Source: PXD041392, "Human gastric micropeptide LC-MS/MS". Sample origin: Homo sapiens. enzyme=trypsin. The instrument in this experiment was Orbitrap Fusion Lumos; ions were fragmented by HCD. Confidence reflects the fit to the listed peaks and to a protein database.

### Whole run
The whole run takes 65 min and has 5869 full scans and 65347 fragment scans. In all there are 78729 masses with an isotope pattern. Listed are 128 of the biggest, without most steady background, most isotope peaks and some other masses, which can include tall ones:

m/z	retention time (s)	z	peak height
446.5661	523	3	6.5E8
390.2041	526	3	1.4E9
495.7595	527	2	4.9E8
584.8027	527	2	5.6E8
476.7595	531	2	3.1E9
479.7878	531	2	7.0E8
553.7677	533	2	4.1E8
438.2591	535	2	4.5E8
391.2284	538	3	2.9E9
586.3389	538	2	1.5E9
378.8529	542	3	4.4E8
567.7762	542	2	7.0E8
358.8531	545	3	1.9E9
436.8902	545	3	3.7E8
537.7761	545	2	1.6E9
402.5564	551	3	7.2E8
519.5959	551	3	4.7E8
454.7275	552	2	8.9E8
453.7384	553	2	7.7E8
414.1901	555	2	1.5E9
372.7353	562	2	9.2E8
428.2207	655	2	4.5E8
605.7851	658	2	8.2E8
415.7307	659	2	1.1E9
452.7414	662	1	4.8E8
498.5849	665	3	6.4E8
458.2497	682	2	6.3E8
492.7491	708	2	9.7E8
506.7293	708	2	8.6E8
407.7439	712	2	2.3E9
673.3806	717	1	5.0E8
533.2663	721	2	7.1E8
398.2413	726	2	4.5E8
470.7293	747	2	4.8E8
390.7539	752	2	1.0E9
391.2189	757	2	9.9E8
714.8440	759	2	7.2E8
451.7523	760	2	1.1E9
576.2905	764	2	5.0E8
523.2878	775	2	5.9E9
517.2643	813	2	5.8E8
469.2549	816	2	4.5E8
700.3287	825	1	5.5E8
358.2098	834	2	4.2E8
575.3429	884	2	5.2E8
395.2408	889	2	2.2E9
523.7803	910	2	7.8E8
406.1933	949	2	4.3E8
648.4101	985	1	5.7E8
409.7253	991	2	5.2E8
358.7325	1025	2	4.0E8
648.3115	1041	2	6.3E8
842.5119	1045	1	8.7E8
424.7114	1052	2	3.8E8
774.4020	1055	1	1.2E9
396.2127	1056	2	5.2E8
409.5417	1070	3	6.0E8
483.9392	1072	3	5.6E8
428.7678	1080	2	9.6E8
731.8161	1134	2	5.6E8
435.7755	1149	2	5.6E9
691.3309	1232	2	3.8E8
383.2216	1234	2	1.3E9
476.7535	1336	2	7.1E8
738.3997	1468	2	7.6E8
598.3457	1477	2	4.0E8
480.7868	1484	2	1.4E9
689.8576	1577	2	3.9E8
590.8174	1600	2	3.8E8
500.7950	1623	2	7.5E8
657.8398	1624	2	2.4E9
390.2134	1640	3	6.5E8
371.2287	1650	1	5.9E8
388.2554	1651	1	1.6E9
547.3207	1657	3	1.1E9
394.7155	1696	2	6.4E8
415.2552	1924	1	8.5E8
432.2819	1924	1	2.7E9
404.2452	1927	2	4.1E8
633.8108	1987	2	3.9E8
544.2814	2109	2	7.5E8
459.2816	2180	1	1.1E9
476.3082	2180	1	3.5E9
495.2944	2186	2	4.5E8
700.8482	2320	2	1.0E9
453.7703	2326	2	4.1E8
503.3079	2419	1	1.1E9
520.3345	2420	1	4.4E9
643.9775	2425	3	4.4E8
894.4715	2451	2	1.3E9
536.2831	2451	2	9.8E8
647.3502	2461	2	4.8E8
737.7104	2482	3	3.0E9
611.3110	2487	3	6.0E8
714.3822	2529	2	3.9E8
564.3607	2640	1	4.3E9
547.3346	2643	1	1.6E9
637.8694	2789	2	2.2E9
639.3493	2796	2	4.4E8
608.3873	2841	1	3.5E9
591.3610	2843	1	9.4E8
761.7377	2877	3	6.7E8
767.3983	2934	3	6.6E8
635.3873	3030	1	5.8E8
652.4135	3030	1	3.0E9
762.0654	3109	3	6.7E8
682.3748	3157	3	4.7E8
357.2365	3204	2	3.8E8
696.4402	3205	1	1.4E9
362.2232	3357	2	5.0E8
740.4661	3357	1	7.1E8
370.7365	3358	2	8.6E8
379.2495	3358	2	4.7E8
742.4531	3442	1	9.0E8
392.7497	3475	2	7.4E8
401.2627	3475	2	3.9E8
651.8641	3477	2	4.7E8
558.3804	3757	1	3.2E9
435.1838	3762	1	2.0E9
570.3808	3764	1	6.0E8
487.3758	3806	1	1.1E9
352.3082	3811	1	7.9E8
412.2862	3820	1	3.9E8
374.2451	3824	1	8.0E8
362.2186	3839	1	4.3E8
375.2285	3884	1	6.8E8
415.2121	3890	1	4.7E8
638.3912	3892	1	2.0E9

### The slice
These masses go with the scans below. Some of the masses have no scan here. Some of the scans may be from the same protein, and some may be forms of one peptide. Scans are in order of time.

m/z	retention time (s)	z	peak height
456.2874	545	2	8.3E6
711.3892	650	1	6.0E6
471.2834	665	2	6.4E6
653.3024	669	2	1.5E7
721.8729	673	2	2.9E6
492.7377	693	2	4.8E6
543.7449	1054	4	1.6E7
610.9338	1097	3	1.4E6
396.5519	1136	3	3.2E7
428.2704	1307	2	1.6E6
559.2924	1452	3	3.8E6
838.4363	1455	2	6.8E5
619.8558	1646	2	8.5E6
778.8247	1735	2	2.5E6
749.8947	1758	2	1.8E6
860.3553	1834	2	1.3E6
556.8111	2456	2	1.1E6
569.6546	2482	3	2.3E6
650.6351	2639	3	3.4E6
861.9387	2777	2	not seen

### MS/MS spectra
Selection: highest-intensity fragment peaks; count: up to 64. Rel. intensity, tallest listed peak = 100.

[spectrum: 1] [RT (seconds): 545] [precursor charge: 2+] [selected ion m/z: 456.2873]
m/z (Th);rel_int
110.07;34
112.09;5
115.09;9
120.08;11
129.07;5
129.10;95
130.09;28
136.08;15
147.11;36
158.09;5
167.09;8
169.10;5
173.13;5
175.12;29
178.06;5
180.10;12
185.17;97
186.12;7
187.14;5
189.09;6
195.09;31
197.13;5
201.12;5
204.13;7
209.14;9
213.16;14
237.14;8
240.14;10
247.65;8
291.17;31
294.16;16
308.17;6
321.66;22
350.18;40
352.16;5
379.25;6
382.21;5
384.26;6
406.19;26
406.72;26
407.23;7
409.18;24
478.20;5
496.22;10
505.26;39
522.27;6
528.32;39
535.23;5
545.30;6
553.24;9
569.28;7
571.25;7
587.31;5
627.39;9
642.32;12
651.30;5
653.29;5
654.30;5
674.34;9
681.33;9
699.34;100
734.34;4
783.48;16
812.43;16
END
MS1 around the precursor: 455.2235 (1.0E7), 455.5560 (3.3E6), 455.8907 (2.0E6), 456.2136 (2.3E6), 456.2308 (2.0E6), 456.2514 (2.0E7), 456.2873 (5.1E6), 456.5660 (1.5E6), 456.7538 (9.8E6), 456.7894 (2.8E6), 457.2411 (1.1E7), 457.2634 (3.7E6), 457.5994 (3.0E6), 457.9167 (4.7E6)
Matches:
1) KGVVPGGGLK (90%)
Source protein: Eukaryotic translation initiation factor 3 subunit J (EIF3J, O75822)
What each peak is:
y1+: 147.11
y6+: 528.32
y7+: 627.39
y9+: 783.48
b2+: 186.12
b4+: 384.26
y1-H2O+: 129.10
y1-NH3+: 130.09
b2-NH3+: 169.10

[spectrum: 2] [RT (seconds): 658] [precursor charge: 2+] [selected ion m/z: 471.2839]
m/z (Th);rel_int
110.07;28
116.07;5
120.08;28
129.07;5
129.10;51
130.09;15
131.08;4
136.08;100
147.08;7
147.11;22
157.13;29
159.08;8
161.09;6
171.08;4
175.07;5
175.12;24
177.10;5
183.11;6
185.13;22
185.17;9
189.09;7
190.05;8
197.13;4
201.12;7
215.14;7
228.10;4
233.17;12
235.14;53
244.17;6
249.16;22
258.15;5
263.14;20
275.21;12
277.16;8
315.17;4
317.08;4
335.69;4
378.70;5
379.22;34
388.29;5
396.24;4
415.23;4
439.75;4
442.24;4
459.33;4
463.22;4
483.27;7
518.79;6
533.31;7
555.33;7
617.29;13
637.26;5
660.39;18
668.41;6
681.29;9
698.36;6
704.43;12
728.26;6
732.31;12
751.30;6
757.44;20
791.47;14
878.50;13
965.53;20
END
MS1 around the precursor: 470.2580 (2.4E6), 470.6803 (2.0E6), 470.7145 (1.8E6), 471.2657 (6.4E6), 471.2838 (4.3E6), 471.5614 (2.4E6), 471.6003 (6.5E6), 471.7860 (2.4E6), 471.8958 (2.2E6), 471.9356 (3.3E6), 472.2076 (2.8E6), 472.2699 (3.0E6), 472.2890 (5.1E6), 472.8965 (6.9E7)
Matches:
1) LAPPRYPK (90%)
Source protein: Chloride intracellular channel protein 6 (CLIC6, Q96NY7)
What each peak is:
y1+: 147.11
y2+: 244.17
y5+: 660.39
y6+: 757.44
y6++: 379.22
b2+: 185.13
y1-H2O+: 129.10
y1-NH3+: 130.09
a2+: 157.13
imm(Y): 136.08

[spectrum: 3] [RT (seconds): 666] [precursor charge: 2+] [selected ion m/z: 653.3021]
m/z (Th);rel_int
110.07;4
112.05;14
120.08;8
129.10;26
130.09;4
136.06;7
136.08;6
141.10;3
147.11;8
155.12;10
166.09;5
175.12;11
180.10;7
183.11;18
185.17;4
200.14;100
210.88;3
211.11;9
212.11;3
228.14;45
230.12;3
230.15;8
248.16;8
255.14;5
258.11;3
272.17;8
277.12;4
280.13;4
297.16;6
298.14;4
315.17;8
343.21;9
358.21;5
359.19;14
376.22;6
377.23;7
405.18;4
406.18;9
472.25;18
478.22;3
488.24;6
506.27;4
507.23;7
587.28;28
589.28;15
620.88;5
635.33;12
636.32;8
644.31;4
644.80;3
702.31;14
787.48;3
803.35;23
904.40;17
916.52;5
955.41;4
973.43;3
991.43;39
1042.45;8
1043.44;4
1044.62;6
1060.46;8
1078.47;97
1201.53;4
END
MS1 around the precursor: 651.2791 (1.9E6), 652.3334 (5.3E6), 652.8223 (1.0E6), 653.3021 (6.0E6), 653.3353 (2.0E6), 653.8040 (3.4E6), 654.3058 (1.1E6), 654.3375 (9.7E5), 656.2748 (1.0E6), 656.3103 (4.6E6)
Matches:
1) NLSSTTDDEAPR (99%)
Source protein: Ladinin-1 (LAD1, O00515)
What each peak is:
y1+: 175.12
y2+: 272.17
y3+: 343.21
y4+: 472.25
y5+: 587.28
y6+: 702.31
y7+: 803.35
y8+: 904.40
y9+: 991.43
y10+: 1078.47
b2+: 228.14
b3+: 315.17
y2-NH3+: 255.14
y9-H2O+: 973.43
y10-H2O+: 1060.46
b2-NH3+: 211.11
b3-H2O+: 297.16
b3-NH3+: 298.14
a2+: 200.14

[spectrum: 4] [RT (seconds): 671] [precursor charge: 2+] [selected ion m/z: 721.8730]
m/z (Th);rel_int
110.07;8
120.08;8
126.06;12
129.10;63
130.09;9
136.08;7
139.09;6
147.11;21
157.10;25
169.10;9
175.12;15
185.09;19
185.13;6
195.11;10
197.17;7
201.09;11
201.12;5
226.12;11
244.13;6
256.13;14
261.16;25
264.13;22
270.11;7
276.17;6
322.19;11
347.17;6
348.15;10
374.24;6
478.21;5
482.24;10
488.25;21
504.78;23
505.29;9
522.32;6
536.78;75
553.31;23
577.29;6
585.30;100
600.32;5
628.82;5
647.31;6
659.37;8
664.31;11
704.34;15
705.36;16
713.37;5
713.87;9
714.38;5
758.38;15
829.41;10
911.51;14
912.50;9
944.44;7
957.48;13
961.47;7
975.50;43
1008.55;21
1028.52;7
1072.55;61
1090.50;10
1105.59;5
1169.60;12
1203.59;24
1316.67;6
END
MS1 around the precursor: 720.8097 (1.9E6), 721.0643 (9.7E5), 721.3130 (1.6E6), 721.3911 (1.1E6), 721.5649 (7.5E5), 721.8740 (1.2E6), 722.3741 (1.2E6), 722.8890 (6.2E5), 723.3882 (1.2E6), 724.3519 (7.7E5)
Matches:
1) VSSPPPTIM(+15.99)QQNK (99%)
Source protein: Tensin-1 (TNS1, Q9HBL0)
What each peak is:
y1+: 147.11
y2+: 261.16
y5+: 664.31
y8+: 975.50
y8++: 488.25
y9+: 1072.55
y9++: 536.78
y10+: 1169.60
y10++: 585.30
y11++: 628.82
y1-H2O+: 129.10
y1-NH3+: 130.09
y2-NH3+: 244.13
y5-CH4SO+: 600.32
y8-H2O+: 957.48
y9-CH4SO+: 1008.55
y9-CH4SO++: 504.78
y10-CH4SO++: 553.31
b2-H2O+: 169.10
b3-H2O+: 256.13
precursor-NH3++: 713.37
internal SP-CO: 157.10
internal SP: 185.09
internal PP: 195.11

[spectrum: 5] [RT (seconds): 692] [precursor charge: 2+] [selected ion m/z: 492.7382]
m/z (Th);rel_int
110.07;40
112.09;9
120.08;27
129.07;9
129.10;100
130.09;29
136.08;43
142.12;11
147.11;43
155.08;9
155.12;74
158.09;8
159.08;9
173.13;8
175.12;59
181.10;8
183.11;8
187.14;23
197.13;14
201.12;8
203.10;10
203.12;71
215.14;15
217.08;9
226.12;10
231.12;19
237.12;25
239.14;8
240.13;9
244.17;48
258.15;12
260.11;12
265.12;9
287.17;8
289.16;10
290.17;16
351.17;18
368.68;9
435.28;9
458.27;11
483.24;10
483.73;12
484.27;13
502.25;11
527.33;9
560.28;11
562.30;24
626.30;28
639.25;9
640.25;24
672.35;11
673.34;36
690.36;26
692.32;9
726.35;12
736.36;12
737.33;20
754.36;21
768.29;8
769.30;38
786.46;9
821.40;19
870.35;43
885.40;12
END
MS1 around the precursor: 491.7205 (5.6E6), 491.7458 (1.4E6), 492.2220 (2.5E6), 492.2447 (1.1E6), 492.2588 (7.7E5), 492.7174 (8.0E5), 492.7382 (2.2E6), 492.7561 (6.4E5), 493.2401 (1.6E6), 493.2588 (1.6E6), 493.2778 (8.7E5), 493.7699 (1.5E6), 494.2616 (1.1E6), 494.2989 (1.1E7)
Matches:
1) VMQFQGM(+15.99)K (99%)
Source protein: Legumain (LGMN, Q99538)
What each peak is:
y1+: 147.11
y3+: 351.17
y5+: 626.30
y6+: 754.36
y7+: 885.40
b2+: 231.12
y1-H2O+: 129.10
y1-NH3+: 130.09
y3-CH4SO+: 287.17
y5-CH4SO+: 562.30
y6-CH4SO+: 690.36
y6-NH3+: 737.33
y7-CH4SO+: 821.40
a2+: 203.12
imm(F): 120.08

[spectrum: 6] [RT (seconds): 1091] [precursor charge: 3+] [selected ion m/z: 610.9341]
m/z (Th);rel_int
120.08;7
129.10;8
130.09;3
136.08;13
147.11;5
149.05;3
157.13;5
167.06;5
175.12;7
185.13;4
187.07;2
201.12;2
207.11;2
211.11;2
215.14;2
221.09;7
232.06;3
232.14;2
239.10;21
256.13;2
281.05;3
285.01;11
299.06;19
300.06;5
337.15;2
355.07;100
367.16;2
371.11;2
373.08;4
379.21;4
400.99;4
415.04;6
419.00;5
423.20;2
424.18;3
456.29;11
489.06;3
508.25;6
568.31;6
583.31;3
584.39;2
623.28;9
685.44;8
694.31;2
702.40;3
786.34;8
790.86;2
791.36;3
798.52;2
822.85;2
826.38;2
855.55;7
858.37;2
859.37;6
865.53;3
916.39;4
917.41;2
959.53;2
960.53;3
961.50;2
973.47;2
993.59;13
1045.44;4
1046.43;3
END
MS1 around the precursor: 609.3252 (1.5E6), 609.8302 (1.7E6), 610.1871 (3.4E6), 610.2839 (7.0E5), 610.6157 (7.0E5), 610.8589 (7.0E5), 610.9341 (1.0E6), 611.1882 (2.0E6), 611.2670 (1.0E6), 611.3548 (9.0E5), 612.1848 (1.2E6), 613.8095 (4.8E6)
Matches:
1) IEREESDGEYDEFGR (99%)
Source protein: Zinc finger Ran-binding domain-containing protein 2 (ZRANB2, O95218)
What each peak is:
y1+: 175.12
y2+: 232.14
y3+: 379.21
y4+: 508.25
y5+: 623.28
y6+: 786.34
b9+: 1045.44
b4-NH3++: 256.13
a2+: 215.14
imm(F): 120.08
imm(Y): 136.08

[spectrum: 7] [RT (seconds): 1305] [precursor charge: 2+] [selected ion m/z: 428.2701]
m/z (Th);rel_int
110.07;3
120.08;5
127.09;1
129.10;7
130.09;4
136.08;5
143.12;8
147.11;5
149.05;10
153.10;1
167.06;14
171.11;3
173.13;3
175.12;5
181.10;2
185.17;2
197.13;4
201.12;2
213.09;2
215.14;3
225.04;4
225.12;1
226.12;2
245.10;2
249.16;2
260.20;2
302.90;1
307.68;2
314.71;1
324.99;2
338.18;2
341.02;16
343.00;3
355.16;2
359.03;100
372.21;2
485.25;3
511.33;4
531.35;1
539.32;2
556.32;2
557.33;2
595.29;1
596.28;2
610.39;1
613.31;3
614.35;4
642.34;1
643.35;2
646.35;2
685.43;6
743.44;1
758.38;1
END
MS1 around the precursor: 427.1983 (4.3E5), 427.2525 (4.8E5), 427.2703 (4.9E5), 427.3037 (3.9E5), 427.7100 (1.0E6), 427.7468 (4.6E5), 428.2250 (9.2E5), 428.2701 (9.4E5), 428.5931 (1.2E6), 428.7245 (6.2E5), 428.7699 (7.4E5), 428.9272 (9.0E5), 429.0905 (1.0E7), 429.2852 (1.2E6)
Matches:
1) AVGPASILK (90%)
Source protein: Zinc finger Ran-binding domain-containing protein 2 (ZRANB2, O95218)
What each peak is:
y1+: 147.11
y2+: 260.20
y5+: 531.35
y6++: 314.71
y7+: 685.43
b2+: 171.11
y1-H2O+: 129.10
y1-NH3+: 130.09
y6-H2O+: 610.39
b2-H2O+: 153.10
a2+: 143.12

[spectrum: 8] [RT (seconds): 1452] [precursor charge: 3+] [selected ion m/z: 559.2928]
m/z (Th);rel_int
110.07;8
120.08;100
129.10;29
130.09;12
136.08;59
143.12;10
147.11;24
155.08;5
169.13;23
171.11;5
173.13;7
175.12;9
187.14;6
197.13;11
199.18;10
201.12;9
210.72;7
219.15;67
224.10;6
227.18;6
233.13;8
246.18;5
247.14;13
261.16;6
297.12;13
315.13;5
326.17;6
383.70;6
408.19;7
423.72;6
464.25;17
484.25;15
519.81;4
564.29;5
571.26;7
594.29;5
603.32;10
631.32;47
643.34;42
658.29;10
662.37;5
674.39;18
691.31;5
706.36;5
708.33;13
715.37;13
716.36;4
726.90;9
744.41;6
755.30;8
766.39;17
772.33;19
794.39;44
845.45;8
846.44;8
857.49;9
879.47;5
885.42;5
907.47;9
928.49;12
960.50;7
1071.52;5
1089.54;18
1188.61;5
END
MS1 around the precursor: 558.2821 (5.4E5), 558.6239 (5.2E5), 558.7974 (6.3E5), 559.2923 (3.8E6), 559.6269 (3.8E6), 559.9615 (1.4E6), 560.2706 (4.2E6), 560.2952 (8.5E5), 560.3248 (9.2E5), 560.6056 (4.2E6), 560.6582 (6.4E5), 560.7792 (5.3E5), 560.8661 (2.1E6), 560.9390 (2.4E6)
Matches:
1) FVGSPVEDNEKDLVK (99%)
Source protein: 26S proteasome non-ATPase regulatory subunit 4 (PSMD4, P55036)
What each peak is:
y1+: 147.11
y2+: 246.18
y8+: 960.50
y9+: 1089.54
y10+: 1188.61
y11++: 643.34
y13++: 715.37
b2+: 247.14
b7+: 716.36
y1-H2O+: 129.10
y1-NH3+: 130.09
y13-H2O++: 706.36
a2+: 219.15
internal PVE: 326.17
imm(F): 120.08

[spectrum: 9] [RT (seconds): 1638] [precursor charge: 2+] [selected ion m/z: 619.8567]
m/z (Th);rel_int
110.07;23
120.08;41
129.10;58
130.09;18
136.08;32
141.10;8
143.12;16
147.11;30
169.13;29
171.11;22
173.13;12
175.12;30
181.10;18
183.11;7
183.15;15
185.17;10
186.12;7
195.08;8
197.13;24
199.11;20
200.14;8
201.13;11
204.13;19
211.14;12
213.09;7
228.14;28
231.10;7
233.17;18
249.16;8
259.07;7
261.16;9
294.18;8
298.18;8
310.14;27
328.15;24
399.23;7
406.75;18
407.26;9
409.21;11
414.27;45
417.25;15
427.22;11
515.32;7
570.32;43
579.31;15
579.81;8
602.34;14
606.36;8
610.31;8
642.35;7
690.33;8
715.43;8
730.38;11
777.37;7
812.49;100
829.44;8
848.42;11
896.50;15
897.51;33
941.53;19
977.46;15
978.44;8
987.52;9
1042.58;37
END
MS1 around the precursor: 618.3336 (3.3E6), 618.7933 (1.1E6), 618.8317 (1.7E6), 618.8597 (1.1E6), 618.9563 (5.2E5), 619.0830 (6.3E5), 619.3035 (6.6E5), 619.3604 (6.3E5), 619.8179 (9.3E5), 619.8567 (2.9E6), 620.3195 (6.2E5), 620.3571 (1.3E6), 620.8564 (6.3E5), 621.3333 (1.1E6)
Matches:
1) VPTEPLSTPLGK (99%)
Source protein: V-set and immunoglobulin domain-containing protein 2 (VSIG2, Q96IQ7)
What each peak is:
y1+: 147.11
y2+: 204.13
y4+: 414.27
y5+: 515.32
y7+: 715.43
y8+: 812.49
y8++: 406.75
y9+: 941.53
y10+: 1042.58
y11++: 570.32
b2+: 197.13
b3+: 298.18
b4+: 427.22
y1-H2O+: 129.10
y1-NH3+: 130.09
y2-H2O+: 186.12
b4-H2O+: 409.21
a2+: 169.13
a4+: 399.23
internal PTE-H2O: 310.14
internal PTE: 328.15

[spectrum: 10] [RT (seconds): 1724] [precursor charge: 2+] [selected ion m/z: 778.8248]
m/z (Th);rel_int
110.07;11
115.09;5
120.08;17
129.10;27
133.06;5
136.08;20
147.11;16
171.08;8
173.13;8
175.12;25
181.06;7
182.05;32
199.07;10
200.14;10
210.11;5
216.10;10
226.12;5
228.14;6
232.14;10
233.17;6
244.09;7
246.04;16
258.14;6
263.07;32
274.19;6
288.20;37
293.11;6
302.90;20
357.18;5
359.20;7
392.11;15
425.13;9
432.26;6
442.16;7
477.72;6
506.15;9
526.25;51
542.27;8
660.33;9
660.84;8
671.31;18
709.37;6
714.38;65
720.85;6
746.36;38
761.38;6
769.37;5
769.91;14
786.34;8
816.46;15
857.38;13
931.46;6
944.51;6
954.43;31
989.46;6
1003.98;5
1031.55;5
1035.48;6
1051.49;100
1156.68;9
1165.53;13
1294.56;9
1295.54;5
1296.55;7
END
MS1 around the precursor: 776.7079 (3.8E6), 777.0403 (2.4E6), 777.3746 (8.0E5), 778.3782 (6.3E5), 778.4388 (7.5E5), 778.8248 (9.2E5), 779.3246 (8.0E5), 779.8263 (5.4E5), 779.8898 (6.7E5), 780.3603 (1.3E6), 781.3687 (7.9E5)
Matches:
1) DM(+15.99)ENPPADEYFGR (99%)
Source protein: Lipoma-preferred partner (LPP, Q93052)
What each peak is:
y1+: 175.12
y2+: 232.14
y4+: 542.27
y5+: 671.31
y6+: 786.34
y7+: 857.38
y8+: 954.43
y8++: 477.72
y9+: 1051.49
y9++: 526.25
y10+: 1165.53
y11+: 1294.56
b2+: 263.07
b3+: 392.11
b4+: 506.15
b2-CH4SO+: 199.07
b4-CH4SO+: 442.16
internal EN-CO: 216.10
internal EN: 244.09
internal EY: 293.11
imm(F): 120.08
imm(Y): 136.08

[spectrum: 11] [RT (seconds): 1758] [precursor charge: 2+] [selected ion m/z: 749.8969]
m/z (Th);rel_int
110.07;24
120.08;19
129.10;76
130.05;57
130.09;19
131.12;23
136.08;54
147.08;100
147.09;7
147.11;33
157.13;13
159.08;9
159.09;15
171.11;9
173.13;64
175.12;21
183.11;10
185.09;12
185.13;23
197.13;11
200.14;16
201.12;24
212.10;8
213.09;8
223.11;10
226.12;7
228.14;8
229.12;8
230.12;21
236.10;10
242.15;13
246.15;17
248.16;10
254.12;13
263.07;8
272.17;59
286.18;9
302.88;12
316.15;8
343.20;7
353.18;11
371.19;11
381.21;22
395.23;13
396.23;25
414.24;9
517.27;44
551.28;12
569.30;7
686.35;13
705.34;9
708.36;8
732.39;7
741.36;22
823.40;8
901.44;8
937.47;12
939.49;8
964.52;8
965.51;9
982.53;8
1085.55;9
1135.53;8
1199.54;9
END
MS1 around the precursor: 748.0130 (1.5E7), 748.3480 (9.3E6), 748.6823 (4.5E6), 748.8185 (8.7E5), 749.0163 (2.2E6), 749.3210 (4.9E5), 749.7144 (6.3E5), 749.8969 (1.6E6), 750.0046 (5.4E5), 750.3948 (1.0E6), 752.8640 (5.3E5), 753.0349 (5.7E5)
Matches:
1) ALTQPSPVSTPSSVQ (99%)
Source protein: Anion exchange protein 2 (SLC4A2, P04920)
What each peak is:
y1+: 147.08
y2+: 246.15
y5+: 517.27
y7+: 705.34
y11+: 1085.55
b2+: 185.13
b3+: 286.18
b4+: 414.24
b10+: 982.53
y1-NH3+: 130.05
y2-H2O+: 228.14
y2-NH3+: 229.12
y3-NH3+: 316.15
b4-H2O+: 396.23
b10-H2O+: 964.52
b10-NH3+: 965.51
a2+: 157.13
internal SPVS: 371.19
internal PSPV: 381.21
internal PSPVST: 569.30

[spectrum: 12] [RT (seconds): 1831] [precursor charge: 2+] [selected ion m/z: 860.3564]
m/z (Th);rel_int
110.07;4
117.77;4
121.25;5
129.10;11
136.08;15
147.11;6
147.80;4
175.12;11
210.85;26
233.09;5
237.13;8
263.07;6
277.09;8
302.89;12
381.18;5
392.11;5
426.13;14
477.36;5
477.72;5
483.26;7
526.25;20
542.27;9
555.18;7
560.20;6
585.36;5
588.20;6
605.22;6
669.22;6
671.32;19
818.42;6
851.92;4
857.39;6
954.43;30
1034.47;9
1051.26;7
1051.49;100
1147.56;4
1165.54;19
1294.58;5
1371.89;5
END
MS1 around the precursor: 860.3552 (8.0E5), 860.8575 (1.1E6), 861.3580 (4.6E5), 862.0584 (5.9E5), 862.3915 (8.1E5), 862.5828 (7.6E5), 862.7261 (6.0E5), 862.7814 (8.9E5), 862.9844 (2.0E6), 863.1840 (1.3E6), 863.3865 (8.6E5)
Relative to scan 10, this peptide measures about 163.06 Da heavier. Recurring here: that scan's y5+, y7+, y8+, y8++, y9+, y9++, y10+ and y11+. Moved by the same mass: that scan's b2+ to 426.13 (b3+ here), b3+ to 555.18 (b4+ here), b4+ to 669.22 (b5+ here).
Matches:
1) YDM(+15.99)ENPPADEYFGR (99%)
Source protein: Lipoma-preferred partner (LPP, Q93052)
What each peak is:
y1+: 175.12
y4+: 542.27
y5+: 671.32
y7+: 857.39
y8+: 954.43
y8++: 477.72
y9+: 1051.49
y9++: 526.25
y10+: 1165.54
y11+: 1294.58
b3+: 426.13
b4+: 555.18
b5+: 669.22
y9-NH3+: 1034.47
b5-CH4SO+: 605.22
internal DM(+15.99): 263.07
internal M(+15.99)E: 277.09
internal DM(+15.99)E: 392.11
imm(Y): 136.08

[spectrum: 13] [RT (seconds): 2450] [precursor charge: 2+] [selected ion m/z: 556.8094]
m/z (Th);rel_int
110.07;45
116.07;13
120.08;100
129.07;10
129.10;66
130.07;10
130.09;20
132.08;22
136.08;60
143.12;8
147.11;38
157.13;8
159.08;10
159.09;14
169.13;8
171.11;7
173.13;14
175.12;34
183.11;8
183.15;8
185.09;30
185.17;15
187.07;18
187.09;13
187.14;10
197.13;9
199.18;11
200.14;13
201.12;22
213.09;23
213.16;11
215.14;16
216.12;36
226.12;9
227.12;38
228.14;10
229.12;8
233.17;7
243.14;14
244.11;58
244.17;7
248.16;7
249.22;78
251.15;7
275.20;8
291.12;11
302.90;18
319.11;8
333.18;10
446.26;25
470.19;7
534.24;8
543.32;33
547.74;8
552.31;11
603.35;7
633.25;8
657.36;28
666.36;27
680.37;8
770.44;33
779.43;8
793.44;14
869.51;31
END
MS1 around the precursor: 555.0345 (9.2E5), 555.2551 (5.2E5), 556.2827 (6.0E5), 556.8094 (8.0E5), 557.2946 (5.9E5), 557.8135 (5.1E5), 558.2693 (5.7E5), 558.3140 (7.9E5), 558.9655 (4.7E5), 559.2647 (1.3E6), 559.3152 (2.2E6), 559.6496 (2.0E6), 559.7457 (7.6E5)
Matches:
1) GWVINPLGEK (99%)
Source protein: Anion exchange protein 2 (SLC4A2, P04920)
What each peak is:
y1+: 147.11
y3+: 333.18
y4+: 446.26
y5+: 543.32
y6+: 657.36
y7+: 770.44
y8+: 869.51
b2+: 244.11
y1-H2O+: 129.10
y1-NH3+: 130.09
a2+: 216.12
imm(W): 159.09

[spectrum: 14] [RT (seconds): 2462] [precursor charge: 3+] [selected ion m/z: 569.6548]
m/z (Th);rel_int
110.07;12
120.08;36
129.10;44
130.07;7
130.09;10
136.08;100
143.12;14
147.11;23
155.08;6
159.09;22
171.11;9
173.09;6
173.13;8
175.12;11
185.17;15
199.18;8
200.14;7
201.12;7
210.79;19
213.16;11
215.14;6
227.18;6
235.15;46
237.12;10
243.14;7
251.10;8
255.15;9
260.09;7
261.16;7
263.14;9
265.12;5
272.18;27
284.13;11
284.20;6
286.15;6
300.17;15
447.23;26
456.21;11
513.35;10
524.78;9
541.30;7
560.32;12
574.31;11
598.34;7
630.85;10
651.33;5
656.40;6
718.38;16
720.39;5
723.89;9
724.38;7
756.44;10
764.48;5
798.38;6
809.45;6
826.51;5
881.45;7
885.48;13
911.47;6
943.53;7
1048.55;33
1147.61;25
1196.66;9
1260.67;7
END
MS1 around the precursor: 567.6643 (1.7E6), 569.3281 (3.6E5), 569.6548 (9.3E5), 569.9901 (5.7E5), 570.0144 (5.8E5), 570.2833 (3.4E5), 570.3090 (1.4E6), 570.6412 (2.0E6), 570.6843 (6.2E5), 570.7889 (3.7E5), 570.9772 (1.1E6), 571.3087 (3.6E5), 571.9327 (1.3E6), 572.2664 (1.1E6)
Matches:
1) SKDIVLVAYSALGSQR (90%)
Source protein: Aldo-keto reductase family 1 member C3 (AKR1C3, P42330) (or a close relative)
What each peak is:
y1+: 175.12
y4+: 447.23
y5+: 560.32
y7+: 718.38
y8+: 881.45
b6+: 656.40
b8+: 826.51
b11+: 1147.61
b11++: 574.31
y2-NH3+: 286.15
internal LVA: 284.20
imm(Y): 136.08

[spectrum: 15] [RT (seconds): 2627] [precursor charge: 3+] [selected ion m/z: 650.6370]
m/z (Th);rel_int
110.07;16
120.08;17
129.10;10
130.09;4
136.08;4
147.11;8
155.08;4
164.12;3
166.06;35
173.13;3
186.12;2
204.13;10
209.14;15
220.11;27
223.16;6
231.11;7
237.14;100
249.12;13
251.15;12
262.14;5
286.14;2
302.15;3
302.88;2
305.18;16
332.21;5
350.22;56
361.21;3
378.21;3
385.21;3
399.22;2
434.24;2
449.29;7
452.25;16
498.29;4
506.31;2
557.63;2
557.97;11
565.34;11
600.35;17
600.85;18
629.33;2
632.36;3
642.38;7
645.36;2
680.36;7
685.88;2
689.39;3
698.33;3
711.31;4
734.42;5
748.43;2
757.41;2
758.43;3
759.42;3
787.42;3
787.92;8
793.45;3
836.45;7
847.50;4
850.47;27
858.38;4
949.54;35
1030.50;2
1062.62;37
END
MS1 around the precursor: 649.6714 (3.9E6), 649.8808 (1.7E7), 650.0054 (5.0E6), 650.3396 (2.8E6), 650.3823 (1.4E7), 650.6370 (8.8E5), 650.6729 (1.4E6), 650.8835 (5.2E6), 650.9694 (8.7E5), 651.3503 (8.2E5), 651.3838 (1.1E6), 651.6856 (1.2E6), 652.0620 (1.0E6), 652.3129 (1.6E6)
Matches:
1) YRDFEFPSEM(+15.99)TGIWR (60%)
Source protein: Chloride intracellular channel protein 6 (CLIC6, Q96NY7), if the peptide is right
What each peak is:
y5+: 632.36
b5+: 711.31
b6+: 858.38
imm(F): 120.08
imm(Y): 136.08
Probably co-isolated: VHLVGIDIFTGK (2+), giving y1+ 147.11, y2+ 204.13, b2+ 237.14, y3+ 305.18, b3+ 350.22, b4+ 449.29, y4+ 452.25, b5+ 506.31, y5+ 565.34, y6+ 680.36, b7+ 734.42, y7+ 793.45, b8+ 847.50, y8+ 850.47, y9+ 949.54, y10+ 1062.62

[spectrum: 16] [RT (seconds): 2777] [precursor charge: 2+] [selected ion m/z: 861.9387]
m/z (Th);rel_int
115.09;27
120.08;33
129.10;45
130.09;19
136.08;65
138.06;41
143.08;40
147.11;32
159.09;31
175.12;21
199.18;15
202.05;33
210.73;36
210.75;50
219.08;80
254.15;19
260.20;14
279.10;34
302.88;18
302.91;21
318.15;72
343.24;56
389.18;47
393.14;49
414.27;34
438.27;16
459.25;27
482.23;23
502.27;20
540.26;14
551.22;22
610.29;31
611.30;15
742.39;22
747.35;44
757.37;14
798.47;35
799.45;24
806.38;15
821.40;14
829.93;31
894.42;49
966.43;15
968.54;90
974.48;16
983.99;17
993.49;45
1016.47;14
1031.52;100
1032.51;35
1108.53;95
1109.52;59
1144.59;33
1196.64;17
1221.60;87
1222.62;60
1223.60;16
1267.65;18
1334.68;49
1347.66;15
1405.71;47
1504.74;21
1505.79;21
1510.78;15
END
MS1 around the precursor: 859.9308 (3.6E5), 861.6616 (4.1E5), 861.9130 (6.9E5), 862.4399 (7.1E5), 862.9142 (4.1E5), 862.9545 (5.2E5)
Matches:
1) AM(+15.99)VALIDVFHQYSGR (99%)
Source protein: Protein S100-B (S100B, P04271)
What each peak is:
y1+: 175.12
y4+: 482.23
y5+: 610.29
y6+: 747.35
y7+: 894.42
y8+: 993.49
y9+: 1108.53
y10+: 1221.60
y10++: 611.30
y11+: 1334.68
y12+: 1405.71
b2+: 219.08
b3+: 318.15
b4+: 389.18
b5+: 502.27
b3-CH4SO+: 254.15
b5-CH4SO+: 438.27
b11-H2O+: 1223.60
imm(F): 120.08
imm(Y): 136.08

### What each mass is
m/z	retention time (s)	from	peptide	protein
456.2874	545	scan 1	KGVVPGGGLK	EIF3J
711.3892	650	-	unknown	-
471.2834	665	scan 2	LAPPRYPK	CLIC6
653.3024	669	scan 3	NLSSTTDDEAPR	LAD1
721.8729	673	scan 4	VSSPPPTIM(+15.99)QQNK	TNS1
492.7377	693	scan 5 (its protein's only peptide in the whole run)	VMQFQGM(+15.99)K	LGMN (rests on one peptide)
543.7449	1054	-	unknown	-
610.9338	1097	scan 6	IEREESDGEYDEFGR	ZRANB2
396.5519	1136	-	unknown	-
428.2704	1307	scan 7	AVGPASILK	ZRANB2
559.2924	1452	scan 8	FVGSPVEDNEKDLVK	PSMD4
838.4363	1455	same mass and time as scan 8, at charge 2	FVGSPVEDNEKDLVK	PSMD4
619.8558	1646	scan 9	VPTEPLSTPLGK	VSIG2
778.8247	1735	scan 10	DM(+15.99)ENPPADEYFGR	LPP
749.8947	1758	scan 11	ALTQPSPVSTPSSVQ	SLC4A2
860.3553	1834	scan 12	YDM(+15.99)ENPPADEYFGR	LPP
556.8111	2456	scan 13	GWVINPLGEK	SLC4A2
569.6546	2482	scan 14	SKDIVLVAYSALGSQR	AKR1C3 (or a close relative)
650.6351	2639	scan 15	YRDFEFPSEM(+15.99)TGIWR (uncertain)	CLIC6, if the peptide is right
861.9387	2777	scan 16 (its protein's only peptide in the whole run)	AM(+15.99)VALIDVFHQYSGR	S100B (rests on one peptide)

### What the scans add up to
- Scans 6 and 7: 2 peptides of Zinc finger Ran-binding domain-containing protein 2 (ZRANB2, O95218). These scans cover residues 115-129 and 138-146 of its 330 residues.
- Scans 10 and 12: 2 peptides of Lipoma-preferred partner (LPP, Q93052). These scans cover residues 402-415 of its 612 residues.
- Scans 11 and 13: 2 peptides of Anion exchange protein 2 (SLC4A2, P04920). These scans cover residues 139-153 and 977-986 of its 1241 residues.